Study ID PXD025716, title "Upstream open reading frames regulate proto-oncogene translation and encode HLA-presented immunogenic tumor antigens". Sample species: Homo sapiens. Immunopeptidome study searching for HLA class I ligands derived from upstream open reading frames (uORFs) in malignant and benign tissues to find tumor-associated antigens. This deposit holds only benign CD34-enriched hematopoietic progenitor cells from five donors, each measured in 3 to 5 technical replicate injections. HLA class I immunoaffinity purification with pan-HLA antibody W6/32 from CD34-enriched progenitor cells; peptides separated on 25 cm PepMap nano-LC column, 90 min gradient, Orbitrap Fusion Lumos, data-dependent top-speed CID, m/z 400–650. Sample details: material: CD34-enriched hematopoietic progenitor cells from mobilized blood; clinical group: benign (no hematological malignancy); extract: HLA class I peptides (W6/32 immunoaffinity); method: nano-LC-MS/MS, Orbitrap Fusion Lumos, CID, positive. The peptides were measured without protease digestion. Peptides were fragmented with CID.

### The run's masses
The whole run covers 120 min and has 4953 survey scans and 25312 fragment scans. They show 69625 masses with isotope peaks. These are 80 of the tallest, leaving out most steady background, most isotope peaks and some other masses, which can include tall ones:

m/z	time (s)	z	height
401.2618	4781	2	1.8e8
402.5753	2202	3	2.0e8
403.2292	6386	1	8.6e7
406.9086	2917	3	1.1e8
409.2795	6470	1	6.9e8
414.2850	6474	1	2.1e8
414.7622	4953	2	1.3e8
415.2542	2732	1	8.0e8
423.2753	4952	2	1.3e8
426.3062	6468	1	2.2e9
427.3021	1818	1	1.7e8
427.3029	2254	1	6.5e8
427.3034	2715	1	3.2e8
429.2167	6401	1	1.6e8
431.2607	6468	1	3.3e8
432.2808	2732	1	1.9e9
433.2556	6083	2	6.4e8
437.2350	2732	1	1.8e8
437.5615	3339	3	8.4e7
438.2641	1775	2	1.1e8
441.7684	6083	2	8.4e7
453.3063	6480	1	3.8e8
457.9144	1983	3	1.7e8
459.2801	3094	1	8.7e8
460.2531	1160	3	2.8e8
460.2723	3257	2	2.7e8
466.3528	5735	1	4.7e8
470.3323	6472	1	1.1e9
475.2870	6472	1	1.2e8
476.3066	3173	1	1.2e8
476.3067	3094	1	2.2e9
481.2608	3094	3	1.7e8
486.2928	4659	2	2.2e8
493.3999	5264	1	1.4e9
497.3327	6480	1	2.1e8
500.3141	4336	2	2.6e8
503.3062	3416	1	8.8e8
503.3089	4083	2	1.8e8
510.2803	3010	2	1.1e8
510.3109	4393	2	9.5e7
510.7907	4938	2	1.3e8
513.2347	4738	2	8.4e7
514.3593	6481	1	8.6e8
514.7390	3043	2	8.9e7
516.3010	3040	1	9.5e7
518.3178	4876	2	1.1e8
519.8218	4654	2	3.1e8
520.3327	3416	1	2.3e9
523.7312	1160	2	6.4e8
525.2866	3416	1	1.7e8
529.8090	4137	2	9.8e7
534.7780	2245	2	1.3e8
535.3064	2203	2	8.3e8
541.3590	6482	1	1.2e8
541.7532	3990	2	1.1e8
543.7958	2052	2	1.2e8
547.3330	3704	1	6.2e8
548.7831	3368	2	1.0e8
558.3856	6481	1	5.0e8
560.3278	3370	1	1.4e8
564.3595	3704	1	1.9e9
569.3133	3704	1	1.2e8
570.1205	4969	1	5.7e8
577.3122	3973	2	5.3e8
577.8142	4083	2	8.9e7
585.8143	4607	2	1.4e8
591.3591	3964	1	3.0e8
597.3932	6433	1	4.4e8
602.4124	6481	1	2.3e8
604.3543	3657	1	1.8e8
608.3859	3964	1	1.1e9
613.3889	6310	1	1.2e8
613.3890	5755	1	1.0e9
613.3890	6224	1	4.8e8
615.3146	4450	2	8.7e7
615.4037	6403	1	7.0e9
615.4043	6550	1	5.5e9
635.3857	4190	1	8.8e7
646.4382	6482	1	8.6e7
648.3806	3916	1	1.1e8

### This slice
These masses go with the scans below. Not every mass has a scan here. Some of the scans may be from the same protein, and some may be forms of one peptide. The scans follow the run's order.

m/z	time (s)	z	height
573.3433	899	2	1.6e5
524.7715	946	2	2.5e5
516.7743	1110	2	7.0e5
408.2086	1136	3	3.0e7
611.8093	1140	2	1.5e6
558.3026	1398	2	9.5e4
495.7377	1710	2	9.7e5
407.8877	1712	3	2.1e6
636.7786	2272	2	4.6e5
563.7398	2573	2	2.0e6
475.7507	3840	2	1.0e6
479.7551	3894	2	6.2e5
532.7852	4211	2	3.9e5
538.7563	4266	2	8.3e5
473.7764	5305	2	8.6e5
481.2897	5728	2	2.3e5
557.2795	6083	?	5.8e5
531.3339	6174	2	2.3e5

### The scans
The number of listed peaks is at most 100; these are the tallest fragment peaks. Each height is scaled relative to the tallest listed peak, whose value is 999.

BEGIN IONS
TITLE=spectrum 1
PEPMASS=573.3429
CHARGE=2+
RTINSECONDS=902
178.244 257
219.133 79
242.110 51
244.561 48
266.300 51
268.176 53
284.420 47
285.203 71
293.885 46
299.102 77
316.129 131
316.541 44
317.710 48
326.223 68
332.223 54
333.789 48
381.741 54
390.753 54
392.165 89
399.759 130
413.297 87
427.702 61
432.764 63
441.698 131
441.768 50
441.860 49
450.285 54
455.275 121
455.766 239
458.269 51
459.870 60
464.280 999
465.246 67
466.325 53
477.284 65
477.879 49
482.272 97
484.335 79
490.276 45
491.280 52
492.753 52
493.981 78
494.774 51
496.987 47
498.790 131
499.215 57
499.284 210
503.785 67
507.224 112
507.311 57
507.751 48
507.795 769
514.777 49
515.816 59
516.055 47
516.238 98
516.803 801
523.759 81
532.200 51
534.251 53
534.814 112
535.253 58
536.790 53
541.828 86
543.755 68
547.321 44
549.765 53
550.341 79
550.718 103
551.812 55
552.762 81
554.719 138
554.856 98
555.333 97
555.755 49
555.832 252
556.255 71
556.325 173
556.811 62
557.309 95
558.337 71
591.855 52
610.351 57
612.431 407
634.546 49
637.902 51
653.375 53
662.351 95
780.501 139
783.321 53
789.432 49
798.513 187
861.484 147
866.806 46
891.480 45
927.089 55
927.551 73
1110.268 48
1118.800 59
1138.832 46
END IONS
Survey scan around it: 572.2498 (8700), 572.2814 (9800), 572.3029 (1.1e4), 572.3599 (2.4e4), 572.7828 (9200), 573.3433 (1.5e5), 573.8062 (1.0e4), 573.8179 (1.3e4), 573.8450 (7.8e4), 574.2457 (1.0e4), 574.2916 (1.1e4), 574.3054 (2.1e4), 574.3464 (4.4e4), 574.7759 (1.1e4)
Peak assignments: 219.13 y2 | 534.25 y4 | 662.35 y5 | 861.48 y7 | 285.20 b2 | 413.30 b3 | 484.34 b4 | 612.43 b5 | 798.51 b6 | 399.76 b6^2+ | 927.55 b7 | 464.28 b7^2+ | 507.80 b8^2+ | 268.18 b2-17 | 466.33 b4-18 | 780.50 b6-18 | 390.75 b6-18^2+ | 455.28 b7-18^2+ | 455.77 b7-17^2+ | 498.79 b8-18^2+ | 499.28 b8-17^2+ | 316.13 int(WE)
Candidate sequences:
1) KRKAKWESL (99%)

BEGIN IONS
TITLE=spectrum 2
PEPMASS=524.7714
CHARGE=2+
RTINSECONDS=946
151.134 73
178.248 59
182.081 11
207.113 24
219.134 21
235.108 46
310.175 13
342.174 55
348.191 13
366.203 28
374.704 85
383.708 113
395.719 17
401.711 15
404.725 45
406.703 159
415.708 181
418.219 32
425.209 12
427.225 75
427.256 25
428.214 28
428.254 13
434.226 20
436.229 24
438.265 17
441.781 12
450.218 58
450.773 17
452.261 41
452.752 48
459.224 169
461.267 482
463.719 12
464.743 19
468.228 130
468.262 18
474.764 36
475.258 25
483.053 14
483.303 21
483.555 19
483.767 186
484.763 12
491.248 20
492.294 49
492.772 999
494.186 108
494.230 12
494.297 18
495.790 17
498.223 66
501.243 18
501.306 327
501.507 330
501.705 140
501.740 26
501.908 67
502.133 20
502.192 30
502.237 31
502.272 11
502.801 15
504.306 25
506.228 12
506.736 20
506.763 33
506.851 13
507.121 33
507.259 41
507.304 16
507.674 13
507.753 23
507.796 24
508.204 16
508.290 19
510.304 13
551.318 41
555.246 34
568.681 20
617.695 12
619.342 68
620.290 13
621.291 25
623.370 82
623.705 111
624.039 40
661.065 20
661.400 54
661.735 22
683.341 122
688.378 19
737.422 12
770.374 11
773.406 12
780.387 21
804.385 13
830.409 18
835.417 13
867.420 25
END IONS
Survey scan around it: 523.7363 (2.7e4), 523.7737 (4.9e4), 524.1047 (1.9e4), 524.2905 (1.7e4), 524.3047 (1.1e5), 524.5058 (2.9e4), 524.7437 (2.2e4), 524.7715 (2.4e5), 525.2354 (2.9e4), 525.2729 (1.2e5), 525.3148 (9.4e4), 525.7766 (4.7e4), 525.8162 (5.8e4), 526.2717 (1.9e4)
Peak assignments: 219.13 y2 | 366.20 y3 | 494.30 y4 | 551.32 y5 | 688.38 y6 | 835.42 y7 | 498.22 b4 | 555.25 b5 | 683.34 b6 | 342.17 b6^2+ | 830.41 b7 | 415.71 b7^2+ | 459.22 b8^2+ | 348.19 y3-18 | 434.23 b4-64 | 491.25 b5-64 | 619.34 b6-64 | 406.70 b7-18^2+ | 450.22 b8-18^2+ | 492.77 prec-64^2+
Candidate sequences:
1) GRM(+15.99)HGKFSL (99%)

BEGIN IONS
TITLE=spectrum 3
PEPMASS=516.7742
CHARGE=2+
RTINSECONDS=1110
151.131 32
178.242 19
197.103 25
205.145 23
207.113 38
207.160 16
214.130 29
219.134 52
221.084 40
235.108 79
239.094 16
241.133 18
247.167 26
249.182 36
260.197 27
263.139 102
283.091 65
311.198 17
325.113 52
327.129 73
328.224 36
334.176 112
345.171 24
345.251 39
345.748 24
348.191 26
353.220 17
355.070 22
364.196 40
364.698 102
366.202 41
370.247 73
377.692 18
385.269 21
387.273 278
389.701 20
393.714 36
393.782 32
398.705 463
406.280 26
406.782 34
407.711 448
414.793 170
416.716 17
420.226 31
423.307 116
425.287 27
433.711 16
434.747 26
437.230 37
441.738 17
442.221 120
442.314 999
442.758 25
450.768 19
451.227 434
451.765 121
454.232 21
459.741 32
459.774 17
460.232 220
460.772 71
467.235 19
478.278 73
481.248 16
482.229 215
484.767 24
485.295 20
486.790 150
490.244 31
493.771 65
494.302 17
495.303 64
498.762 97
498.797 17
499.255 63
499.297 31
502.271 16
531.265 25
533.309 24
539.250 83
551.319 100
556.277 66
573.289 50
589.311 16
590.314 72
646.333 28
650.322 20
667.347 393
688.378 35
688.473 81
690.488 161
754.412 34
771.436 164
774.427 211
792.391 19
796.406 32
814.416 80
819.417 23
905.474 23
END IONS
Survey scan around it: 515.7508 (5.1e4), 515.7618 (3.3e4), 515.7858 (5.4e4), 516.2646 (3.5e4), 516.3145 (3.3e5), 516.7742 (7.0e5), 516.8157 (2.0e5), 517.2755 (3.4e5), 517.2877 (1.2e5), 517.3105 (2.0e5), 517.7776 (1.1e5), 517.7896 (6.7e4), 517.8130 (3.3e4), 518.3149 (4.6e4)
Relative to scan 2, this peptide measures about 15.99 Da lighter. Recurring here: scan 2's y2, y3, y4, y5 and y6. Moved by the same mass, divided by the ion's charge: that scan's b4 to 482.23, b5 to 539.25, b6 to 667.35, b6^2+ to 334.18, b7 to 814.42.
Peak assignments: 219.13 y2 | 366.20 y3 | 494.30 y4 | 551.32 y5 | 688.38 y6 | 819.42 y7 | 214.13 b2 | 345.17 b3 | 482.23 b4 | 539.25 b5 | 667.35 b6 | 334.18 b6^2+ | 814.42 b7 | 407.71 b7^2+ | 451.23 b8^2+ | 348.19 y3-18 | 533.31 y5-18 | 197.10 b2-17 | 650.32 b6-17 | 796.41 b7-18 | 398.71 b7-18^2+ | 442.22 b8-18^2+ | 454.23 a4 | 420.23 int(GKFS)
Candidate sequences:
1) GRMHGKFSL (99%)
Probable co-eluting peptide: GRFEVGKKI (2+), giving 260.20 y2 | 490.24 b4 | 589.31 b5 | 646.33 b6 | 774.43 b7

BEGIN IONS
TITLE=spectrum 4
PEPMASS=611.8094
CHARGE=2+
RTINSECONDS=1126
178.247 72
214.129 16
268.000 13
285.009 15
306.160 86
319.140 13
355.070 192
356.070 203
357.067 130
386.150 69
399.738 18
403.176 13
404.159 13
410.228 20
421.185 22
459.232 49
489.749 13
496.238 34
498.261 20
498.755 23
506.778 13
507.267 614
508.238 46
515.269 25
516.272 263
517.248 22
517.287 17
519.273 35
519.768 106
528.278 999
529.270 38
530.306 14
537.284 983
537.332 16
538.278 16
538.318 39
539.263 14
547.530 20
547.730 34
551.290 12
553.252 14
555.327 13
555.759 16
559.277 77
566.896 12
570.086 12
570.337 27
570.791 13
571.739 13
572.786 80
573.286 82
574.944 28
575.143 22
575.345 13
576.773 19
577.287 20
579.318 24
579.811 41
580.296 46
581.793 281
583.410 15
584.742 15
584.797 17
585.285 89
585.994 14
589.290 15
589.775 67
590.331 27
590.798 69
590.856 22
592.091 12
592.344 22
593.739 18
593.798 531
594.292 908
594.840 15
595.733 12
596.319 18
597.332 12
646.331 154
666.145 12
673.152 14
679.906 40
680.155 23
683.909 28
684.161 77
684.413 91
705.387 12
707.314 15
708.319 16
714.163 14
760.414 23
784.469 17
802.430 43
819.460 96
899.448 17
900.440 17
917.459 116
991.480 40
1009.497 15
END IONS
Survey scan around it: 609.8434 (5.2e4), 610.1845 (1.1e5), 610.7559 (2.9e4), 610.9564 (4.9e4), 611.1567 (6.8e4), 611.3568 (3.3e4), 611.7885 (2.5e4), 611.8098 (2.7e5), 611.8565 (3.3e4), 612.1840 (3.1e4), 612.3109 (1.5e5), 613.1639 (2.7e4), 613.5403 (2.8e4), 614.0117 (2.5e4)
Peak assignments: 306.16 y2 | 421.19 y3 | 577.29 y4 | 1009.50 y8 | 214.13 b2 | 517.29 b5 | 646.33 b6 | 802.43 b7 | 917.46 b8 | 459.23 b8^2+ | 537.28 b9^2+ | 403.18 y3-18 | 404.16 y3-17 | 559.28 y4-18 | 991.48 y8-18 | 496.24 y8-18^2+ | 899.45 b8-18 | 900.44 b8-17 | 528.28 b9-18^2+
Candidate sequences:
1) GRFGVERDRM (99%)

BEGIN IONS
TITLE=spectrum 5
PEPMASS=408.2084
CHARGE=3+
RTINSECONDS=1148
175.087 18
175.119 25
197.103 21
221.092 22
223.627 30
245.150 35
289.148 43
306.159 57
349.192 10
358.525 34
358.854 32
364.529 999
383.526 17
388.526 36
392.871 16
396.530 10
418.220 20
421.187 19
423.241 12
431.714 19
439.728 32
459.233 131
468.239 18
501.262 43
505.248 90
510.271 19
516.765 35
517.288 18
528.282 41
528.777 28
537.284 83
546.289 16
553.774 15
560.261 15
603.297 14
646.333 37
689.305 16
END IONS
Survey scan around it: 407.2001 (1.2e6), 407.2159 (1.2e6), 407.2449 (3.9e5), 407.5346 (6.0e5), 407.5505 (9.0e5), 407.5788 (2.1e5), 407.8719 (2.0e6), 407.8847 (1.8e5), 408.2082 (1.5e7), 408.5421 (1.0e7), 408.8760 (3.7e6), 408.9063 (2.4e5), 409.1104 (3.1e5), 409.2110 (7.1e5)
Same neutral mass as scan 4, in a different charge state and at about the same time. The peaks in common include that scan's b5, b6, b8^2+, b9^2+, y2 and y3.
Peak assignments: 306.16 y2 | 421.19 y3 | 289.15 y4^2+ | 431.71 y7^2+ | 505.25 y8^2+ | 418.22 b4 | 517.29 b5 | 646.33 b6 | 459.23 b8^2+ | 537.28 b9^2+ | 560.26 y4-17 | 689.31 y5-17 | 197.10 b2-17 | 528.28 b9-18^2+
Candidate sequences:
1) GRFGVERDRM (99%)

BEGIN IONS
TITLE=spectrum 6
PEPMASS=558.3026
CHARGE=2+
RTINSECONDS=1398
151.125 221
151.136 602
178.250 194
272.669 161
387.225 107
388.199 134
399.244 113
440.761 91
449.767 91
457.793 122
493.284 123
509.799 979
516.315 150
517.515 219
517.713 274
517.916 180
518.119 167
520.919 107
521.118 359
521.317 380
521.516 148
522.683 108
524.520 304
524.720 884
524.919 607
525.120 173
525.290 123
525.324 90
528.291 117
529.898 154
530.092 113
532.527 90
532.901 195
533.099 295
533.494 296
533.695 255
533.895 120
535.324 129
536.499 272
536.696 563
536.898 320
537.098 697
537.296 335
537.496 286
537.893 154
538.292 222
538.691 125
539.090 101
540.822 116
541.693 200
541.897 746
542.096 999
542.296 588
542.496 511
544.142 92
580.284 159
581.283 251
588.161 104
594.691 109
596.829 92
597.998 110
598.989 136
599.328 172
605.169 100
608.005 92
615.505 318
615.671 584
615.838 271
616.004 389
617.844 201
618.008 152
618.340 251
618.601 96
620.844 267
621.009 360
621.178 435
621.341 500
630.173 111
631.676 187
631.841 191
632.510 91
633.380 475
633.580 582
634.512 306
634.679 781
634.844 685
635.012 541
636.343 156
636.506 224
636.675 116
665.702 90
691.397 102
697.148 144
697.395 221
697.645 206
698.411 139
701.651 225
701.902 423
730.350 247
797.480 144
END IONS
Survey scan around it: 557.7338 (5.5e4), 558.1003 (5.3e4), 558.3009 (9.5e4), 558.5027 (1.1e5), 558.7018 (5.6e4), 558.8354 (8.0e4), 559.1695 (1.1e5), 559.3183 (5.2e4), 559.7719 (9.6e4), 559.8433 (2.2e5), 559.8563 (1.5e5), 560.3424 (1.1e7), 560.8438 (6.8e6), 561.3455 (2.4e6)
Peak assignments: none made
Candidate sequences: no confident match

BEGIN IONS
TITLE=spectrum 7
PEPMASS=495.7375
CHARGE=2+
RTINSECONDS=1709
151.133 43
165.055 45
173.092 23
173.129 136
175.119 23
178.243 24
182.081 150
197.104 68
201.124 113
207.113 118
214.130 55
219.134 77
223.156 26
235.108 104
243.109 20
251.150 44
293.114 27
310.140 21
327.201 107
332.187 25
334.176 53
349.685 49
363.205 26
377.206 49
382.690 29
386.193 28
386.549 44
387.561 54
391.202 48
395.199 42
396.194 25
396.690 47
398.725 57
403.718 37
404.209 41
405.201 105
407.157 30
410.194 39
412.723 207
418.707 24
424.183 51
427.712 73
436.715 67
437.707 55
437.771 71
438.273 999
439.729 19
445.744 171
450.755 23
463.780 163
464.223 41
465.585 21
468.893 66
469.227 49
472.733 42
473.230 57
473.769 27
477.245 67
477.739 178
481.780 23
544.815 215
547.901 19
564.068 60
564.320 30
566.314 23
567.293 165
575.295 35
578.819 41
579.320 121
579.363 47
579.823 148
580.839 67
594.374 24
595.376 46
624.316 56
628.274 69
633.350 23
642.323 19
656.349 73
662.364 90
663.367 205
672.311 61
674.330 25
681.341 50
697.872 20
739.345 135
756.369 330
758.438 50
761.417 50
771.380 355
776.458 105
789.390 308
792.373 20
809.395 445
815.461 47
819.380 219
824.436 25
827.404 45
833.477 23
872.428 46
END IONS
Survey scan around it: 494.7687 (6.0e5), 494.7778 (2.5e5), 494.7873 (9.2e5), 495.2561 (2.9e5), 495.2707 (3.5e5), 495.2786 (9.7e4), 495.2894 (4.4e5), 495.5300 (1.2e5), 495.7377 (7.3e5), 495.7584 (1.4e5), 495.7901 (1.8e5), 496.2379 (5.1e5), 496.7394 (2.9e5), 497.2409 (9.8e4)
Peak assignments: 182.08 y1 | 310.14 y2 | 424.18 y4 | 628.27 y6 | 756.37 y7 | 827.40 y8 | 235.11 b2 | 363.21 b3 | 567.29 b5 | 624.32 b6 | 681.34 b7 | 809.40 b8 | 405.20 b8^2+ | 293.11 y2-17 | 407.16 y4-17 | 739.35 y7-17 | 792.37 b8-17 | 396.19 b8-18^2+ | 396.69 b8-17^2+ | 207.11 a2 | 243.11 int(GGQ)
Candidate sequences:
1) YAKGFGGQY (99%)

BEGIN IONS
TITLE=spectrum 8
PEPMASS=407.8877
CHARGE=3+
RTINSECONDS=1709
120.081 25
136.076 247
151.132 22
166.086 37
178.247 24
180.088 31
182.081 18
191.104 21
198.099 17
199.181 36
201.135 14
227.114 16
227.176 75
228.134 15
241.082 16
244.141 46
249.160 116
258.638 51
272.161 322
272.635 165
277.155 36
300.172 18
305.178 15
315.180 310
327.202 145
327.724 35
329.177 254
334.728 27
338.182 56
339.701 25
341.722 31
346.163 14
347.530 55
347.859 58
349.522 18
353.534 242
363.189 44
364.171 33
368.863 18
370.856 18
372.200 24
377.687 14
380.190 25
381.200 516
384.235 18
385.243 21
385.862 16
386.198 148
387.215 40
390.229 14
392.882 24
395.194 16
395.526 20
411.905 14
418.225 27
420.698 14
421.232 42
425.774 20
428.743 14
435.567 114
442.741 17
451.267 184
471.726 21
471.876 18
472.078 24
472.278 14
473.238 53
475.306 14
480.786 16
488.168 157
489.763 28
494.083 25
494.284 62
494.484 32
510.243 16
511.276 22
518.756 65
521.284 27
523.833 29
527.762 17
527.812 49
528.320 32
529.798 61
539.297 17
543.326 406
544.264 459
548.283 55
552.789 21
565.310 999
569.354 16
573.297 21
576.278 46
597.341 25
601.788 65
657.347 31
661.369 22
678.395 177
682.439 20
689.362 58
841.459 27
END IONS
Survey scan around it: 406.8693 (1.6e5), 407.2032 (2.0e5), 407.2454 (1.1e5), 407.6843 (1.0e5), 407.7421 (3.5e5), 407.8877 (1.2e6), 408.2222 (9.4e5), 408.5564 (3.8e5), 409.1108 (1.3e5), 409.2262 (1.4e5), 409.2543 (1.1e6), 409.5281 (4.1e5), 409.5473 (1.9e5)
Peak assignments: 182.08 y1 | 338.18 y2 | 451.27 y3 | 565.31 y4 | 678.40 y5 | 339.70 y5^2+ | 841.46 y6 | 421.23 y6^2+ | 489.76 y7^2+ | 244.14 b2 | 381.20 b3 | 191.10 b3^2+ | 544.26 b4 | 272.64 b4^2+ | 657.35 b5 | 329.18 b5^2+ | 386.20 b6^2+ | 442.74 b7^2+ | 548.28 y4-17 | 661.37 y5-17 | 227.11 b2-17 | 363.19 b3-18 | 364.17 b3-17 | 377.69 b6-17^2+ | 228.13 int(LN) | 249.16 int(YL-28) | 277.16 int(YL) | 384.24 int(NIR) | 136.08 Imm-Y
Candidate sequences:
1) SRHYLNIRY (99%)

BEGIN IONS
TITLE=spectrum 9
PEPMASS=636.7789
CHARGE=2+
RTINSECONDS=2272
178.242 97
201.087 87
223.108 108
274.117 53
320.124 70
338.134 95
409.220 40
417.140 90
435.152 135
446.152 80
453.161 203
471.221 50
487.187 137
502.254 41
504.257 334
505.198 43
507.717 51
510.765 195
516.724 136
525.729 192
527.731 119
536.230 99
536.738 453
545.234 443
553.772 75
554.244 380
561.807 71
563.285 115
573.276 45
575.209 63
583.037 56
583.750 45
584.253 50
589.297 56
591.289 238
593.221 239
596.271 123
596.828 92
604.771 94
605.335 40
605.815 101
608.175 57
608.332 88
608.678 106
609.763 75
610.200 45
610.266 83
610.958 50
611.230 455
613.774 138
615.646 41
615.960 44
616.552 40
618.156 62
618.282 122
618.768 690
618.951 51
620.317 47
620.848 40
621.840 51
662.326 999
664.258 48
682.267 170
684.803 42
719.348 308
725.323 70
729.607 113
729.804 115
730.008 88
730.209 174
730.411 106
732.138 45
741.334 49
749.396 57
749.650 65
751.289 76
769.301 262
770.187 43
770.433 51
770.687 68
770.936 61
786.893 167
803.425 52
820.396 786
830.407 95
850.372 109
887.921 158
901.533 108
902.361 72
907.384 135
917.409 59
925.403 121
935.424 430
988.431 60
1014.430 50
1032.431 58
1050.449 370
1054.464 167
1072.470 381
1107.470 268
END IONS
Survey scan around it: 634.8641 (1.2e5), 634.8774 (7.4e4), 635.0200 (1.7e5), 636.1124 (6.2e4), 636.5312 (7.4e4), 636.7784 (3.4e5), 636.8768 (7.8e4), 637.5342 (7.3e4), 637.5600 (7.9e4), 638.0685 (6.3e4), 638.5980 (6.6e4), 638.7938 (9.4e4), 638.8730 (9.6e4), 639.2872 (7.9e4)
Peak assignments: 223.11 y2 | 338.13 y3 | 453.16 y4 | 611.23 y6 | 682.27 y7 | 769.30 y8 | 925.40 y9 | 1072.47 y10 | 536.74 y10^2+ | 201.09 b2 | 504.26 b4 | 591.29 b5 | 662.33 b6 | 719.35 b7 | 820.40 b8 | 935.42 b9 | 1050.45 b10 | 525.73 b10^2+ | 1107.47 b11 | 554.24 b11^2+ | 320.12 y3-18 | 435.15 y4-18 | 593.22 y6-18 | 664.26 y7-18 | 751.29 y8-18 | 907.38 y9-18 | 1054.46 y10-18 | 527.73 y10-18^2+ | 573.28 b5-18 | 917.41 b9-18 | 1032.43 b10-18 | 516.72 b10-18^2+ | 545.23 b11-18^2+
Candidate sequences:
1) AEFRSAGTDDGF (99%)

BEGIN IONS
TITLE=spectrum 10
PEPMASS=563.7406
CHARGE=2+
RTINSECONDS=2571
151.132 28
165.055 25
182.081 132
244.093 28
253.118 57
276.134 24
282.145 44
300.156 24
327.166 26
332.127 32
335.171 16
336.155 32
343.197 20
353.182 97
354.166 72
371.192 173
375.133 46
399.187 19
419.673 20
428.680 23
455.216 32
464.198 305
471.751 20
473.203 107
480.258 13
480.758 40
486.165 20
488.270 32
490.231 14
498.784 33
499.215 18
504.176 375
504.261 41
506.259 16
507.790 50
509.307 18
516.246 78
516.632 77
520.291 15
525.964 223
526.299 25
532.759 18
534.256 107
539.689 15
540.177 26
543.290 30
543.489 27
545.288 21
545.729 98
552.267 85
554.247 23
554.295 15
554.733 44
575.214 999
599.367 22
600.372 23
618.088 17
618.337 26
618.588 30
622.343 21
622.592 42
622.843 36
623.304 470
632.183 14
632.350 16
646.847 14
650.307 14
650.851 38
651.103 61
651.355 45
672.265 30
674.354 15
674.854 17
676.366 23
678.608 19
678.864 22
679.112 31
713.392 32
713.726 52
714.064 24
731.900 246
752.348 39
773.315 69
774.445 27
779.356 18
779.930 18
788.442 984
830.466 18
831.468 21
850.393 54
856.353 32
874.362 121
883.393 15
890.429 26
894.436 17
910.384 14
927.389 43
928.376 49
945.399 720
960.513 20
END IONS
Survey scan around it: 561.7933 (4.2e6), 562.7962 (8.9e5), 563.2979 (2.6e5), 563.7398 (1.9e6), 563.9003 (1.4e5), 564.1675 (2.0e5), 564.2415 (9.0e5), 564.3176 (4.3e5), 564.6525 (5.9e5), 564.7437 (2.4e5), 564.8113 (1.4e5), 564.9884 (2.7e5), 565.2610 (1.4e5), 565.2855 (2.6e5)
Peak assignments: 182.08 y1 | 253.12 y2 | 354.17 y3 | 455.22 y4 | 552.27 y5 | 623.30 y6 | 752.35 y7 | 883.39 y8 | 244.09 b2 | 375.13 b3 | 504.18 b4 | 575.21 b5 | 672.27 b6 | 773.32 b7 | 874.36 b8 | 945.40 b9 | 336.16 y3-18 | 534.26 y5-18 | 486.17 b4-18 | 856.35 b8-18 | 927.39 b9-18 | 928.38 b9-17 | 554.73 prec-18^2+ | 282.15 int(PTT-18) | 300.16 int(PTT) | 332.13 int(MEA) | 371.19 int(APTT) | 399.19 int(EAPT)
Candidate sequences:
1) NEMEAPTTAY (99%)

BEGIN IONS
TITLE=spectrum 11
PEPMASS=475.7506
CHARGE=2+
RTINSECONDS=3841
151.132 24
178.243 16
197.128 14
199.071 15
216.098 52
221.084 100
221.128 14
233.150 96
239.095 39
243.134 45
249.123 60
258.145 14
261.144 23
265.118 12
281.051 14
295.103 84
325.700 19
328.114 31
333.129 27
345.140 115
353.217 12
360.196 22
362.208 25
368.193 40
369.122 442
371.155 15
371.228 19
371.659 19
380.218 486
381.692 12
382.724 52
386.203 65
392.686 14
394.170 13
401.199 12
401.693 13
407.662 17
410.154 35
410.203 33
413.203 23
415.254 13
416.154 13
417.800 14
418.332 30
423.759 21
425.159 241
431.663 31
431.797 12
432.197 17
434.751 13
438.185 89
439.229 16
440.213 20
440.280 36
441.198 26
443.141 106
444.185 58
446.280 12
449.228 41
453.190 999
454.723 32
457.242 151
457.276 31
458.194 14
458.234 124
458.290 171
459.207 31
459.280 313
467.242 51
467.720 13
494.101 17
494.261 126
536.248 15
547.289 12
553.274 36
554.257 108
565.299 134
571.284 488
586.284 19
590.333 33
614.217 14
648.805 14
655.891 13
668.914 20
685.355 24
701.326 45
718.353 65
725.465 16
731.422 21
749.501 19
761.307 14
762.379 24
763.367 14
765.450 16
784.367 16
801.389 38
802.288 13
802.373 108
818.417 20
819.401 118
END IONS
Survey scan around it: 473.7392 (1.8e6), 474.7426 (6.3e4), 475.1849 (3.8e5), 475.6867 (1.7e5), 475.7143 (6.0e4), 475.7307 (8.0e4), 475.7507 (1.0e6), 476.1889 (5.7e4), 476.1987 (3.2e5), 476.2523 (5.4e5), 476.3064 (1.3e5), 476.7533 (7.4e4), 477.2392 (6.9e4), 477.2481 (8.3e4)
Peak assignments: 233.15 y2 | 380.22 y3 | 494.26 y4 | 565.30 y5 | 258.15 b3 | 386.20 b4 | 457.24 b5 | 571.28 b6 | 718.35 b7 | 819.40 b8 | 362.21 y3-18 | 547.29 y5-18 | 762.38 y7-18 | 763.37 y7-17 | 368.19 b4-18 | 439.23 b5-18 | 440.21 b5-17 | 553.27 b6-18 | 554.26 b6-17 | 701.33 b7-17 | 801.39 b8-18 | 802.37 b8-17 | 467.24 prec-17^2+
Candidate sequences:
1) GLSQANFTL (99%)

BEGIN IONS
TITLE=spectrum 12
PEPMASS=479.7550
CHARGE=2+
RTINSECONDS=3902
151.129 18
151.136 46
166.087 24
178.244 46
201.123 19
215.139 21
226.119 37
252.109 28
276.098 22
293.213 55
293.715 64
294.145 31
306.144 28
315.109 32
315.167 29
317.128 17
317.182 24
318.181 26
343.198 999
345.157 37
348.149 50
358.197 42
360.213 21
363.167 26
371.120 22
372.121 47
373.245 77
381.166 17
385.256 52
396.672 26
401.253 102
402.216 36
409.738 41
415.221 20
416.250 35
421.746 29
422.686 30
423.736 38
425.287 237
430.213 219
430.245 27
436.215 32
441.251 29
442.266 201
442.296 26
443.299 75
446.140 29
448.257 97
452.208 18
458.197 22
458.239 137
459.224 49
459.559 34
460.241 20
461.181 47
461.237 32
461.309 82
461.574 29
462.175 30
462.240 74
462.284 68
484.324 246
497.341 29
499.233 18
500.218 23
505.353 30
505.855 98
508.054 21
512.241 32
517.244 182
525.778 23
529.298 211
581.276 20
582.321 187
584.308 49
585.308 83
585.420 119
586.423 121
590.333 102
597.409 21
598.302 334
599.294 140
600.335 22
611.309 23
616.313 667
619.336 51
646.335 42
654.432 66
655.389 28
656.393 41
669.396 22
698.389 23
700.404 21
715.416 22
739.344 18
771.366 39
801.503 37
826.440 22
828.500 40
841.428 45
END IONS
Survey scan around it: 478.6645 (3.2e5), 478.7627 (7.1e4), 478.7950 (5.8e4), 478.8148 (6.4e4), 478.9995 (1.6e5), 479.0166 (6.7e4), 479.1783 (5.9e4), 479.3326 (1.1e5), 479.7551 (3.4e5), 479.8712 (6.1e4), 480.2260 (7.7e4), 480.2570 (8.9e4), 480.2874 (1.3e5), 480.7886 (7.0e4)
Peak assignments: 343.20 y3 | 442.27 y4 | 529.30 y5 | 317.13 b3 | 430.21 b4 | 517.24 b5 | 616.31 b6 | 841.43 b8 | 499.23 b5-18 | 500.22 b5-17 | 598.30 b6-18 | 402.22 a4 | 201.12 int(IS) | 226.12 int(PQ) | 315.17 int(NIS)
Candidate sequences:
1) AMNISVPQV (99%)

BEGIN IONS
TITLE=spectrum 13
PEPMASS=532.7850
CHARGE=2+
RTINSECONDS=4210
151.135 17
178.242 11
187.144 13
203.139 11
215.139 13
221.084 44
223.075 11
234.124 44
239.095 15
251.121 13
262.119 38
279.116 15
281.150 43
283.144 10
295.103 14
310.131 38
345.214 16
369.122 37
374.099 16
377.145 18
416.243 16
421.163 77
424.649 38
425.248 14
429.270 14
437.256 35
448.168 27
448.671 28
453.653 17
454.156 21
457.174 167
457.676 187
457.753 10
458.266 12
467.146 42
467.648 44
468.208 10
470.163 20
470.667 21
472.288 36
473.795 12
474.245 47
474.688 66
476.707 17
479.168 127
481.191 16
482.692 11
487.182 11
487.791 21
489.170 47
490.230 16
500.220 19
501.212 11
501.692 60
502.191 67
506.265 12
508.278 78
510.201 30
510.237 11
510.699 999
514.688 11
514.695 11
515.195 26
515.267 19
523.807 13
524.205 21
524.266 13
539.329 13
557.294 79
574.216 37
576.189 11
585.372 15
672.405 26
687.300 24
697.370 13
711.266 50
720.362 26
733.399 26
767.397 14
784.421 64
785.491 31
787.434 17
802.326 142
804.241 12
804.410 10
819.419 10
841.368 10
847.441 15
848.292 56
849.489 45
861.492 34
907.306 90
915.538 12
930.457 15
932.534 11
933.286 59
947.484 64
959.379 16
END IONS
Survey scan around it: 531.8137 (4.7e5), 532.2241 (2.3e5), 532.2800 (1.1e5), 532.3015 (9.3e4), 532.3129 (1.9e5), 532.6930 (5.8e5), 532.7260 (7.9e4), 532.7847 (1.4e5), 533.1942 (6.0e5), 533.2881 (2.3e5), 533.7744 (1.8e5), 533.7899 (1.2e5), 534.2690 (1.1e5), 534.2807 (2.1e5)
Peak assignments: 281.15 y2 | 508.28 y4 | 557.29 b5 | 784.42 b7 | 947.48 b8 | 767.40 b7-17 | 930.46 b8-17
Candidate sequences:
1) SLLENNIYV (90%)

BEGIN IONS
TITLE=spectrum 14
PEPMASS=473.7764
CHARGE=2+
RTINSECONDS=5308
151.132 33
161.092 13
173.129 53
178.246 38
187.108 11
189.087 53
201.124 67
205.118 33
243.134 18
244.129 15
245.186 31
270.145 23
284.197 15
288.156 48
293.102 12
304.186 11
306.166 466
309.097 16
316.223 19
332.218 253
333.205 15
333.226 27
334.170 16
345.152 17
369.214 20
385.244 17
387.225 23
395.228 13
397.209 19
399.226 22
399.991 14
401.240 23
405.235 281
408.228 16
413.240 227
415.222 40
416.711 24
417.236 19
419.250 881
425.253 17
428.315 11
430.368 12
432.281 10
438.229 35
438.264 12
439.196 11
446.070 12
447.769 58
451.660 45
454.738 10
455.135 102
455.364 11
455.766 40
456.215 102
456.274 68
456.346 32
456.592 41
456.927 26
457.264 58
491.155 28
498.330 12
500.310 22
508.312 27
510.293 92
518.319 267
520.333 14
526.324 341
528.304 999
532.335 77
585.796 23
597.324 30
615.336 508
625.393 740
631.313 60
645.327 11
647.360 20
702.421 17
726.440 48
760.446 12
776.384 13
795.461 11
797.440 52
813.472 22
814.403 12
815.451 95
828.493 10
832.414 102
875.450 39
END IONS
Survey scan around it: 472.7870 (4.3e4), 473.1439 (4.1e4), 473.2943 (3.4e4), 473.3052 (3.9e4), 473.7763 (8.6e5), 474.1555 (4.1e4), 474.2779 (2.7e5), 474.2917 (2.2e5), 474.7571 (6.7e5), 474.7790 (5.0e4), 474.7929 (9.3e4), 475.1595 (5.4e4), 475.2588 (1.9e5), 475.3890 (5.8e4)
Peak assignments: 245.19 y2 | 332.22 y3 | 419.25 y4 | 532.34 y5 | 415.22 b4 | 528.30 b5 | 615.34 b6 | 815.45 b8 | 401.24 y4-18 | 397.21 b4-18 | 510.29 b5-18 | 597.32 b6-18 | 797.44 b8-18 | 387.23 a4 | 500.31 a5 | 173.13 int(LS-28) | 201.12 int(LS) | 270.15 int(LSS-18) | 288.16 int(LSS) | 457.26 int(ETLL)
Candidate sequences:
1) AETLLSSLL (95%)

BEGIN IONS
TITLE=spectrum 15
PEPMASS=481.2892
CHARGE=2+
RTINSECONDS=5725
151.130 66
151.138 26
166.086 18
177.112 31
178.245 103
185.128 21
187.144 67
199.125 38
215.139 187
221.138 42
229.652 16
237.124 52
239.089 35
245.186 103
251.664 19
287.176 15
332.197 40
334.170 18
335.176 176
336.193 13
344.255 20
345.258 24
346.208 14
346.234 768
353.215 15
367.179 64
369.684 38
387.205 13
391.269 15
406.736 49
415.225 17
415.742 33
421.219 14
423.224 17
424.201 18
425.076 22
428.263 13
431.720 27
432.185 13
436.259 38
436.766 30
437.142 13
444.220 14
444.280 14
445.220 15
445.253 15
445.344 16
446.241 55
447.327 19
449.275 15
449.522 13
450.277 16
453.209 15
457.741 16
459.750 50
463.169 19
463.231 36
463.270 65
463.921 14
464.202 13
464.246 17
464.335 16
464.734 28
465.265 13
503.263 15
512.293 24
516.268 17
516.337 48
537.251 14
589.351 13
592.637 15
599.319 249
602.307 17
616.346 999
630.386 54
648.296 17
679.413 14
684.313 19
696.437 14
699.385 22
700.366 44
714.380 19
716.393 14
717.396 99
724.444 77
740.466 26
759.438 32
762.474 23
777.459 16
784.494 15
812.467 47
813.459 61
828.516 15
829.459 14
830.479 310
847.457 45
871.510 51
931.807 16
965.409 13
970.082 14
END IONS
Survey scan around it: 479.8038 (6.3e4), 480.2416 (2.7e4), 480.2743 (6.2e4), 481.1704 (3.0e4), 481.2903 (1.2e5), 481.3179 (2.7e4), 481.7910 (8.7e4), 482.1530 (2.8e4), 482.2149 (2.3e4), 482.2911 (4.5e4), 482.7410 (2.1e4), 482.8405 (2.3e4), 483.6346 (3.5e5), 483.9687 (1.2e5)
Peak assignments: 245.19 y2 | 346.23 y3 | 516.34 y5 | 630.39 y6 | 777.46 y7 | 185.13 b2 | 332.20 b3 | 446.24 b4 | 503.26 b5 | 616.35 b6 | 717.40 b7 | 830.48 b8 | 759.44 y7-18 | 599.32 b6-17 | 699.39 b7-18 | 700.37 b7-17 | 812.47 b8-18 | 813.46 b8-17 | 187.14 int(LT-28) | 215.14 int(LT)
Candidate sequences:
1) ALFNGLTLL (85%)
2) AIFNGLTLL (10%)

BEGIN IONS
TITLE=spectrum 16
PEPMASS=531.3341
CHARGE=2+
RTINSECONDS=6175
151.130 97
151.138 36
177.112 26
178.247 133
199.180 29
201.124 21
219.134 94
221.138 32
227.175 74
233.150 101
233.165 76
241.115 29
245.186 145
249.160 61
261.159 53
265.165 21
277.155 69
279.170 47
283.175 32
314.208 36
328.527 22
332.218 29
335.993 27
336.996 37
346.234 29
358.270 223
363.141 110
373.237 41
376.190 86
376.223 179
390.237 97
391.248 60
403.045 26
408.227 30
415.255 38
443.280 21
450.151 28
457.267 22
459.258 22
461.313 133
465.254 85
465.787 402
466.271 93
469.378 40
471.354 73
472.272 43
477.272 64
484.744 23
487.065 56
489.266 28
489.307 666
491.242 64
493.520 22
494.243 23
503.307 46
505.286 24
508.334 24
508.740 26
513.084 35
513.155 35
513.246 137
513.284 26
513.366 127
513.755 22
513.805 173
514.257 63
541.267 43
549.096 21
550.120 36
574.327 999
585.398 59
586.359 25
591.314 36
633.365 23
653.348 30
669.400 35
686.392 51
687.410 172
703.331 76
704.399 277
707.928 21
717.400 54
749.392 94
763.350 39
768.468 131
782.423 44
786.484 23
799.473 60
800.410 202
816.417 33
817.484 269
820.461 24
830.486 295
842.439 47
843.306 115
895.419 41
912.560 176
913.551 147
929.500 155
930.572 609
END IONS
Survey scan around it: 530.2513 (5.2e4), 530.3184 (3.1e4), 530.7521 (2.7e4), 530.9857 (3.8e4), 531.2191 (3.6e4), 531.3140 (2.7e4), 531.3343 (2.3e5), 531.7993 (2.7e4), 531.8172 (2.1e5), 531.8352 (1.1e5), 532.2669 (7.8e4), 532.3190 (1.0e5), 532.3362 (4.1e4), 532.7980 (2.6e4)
Peak assignments: 245.19 y2 | 358.27 y3 | 471.35 y4 | 585.40 y5 | 277.16 b2 | 477.27 b4 | 591.31 b5 | 704.40 b6 | 817.48 b7 | 930.57 b8 | 227.18 y2-18 | 459.26 b4-18 | 686.39 b6-18 | 799.47 b7-18 | 912.56 b8-18 | 249.16 a2
Candidate sequences:
1) IYSINLLLI (99%)
Probable co-eluting peptide: IYVLPMLTI (2+), giving 233.15 y2 | 346.23 y3 | 376.22 b3 | 489.31 b4 | 574.33 y5 | 586.36 b5 | 687.41 y6 | 717.40 b6 | 786.48 y7 | 830.49 b7

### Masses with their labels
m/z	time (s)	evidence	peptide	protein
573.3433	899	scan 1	KRKAKWESL	DICER1
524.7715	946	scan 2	GRM(+15.99)HGKFSL	KIF2C
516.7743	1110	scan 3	GRMHGKFSL	KIF2C
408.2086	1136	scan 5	GRFGVERDRM	HCLS1
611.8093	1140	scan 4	GRFGVERDRM	HCLS1
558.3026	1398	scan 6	unlabelled	-
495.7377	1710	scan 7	YAKGFGGQY	HCLS1
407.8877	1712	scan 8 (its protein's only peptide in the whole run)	SRHYLNIRY	MGAM2 (or a close relative) (rests on one peptide)
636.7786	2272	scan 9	AEFRSAGTDDGF	SYNRG
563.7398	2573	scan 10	NEMEAPTTAY	HCLS1
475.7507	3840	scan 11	GLSQANFTL	LILRA1 (or a close relative)
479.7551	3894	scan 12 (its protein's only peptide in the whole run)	AMNISVPQV	SIK3 (rests on one peptide)
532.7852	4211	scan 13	SLLENNIYV	VPS39
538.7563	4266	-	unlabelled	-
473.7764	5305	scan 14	AETLLSSLL	OS9
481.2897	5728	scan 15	ALFNGLTLL	RTN4 (or a close relative)
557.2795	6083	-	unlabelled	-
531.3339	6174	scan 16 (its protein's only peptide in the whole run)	IYSINLLLI	SLC38A1 (rests on one peptide)

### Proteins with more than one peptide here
- Scans 4, 5, 7 and 10: 3 peptides of Hematopoietic lineage cell-specific protein (HCLS1, P14317). These scans cover residues 85-94, 190-198 and 213-222 of its 486 residues.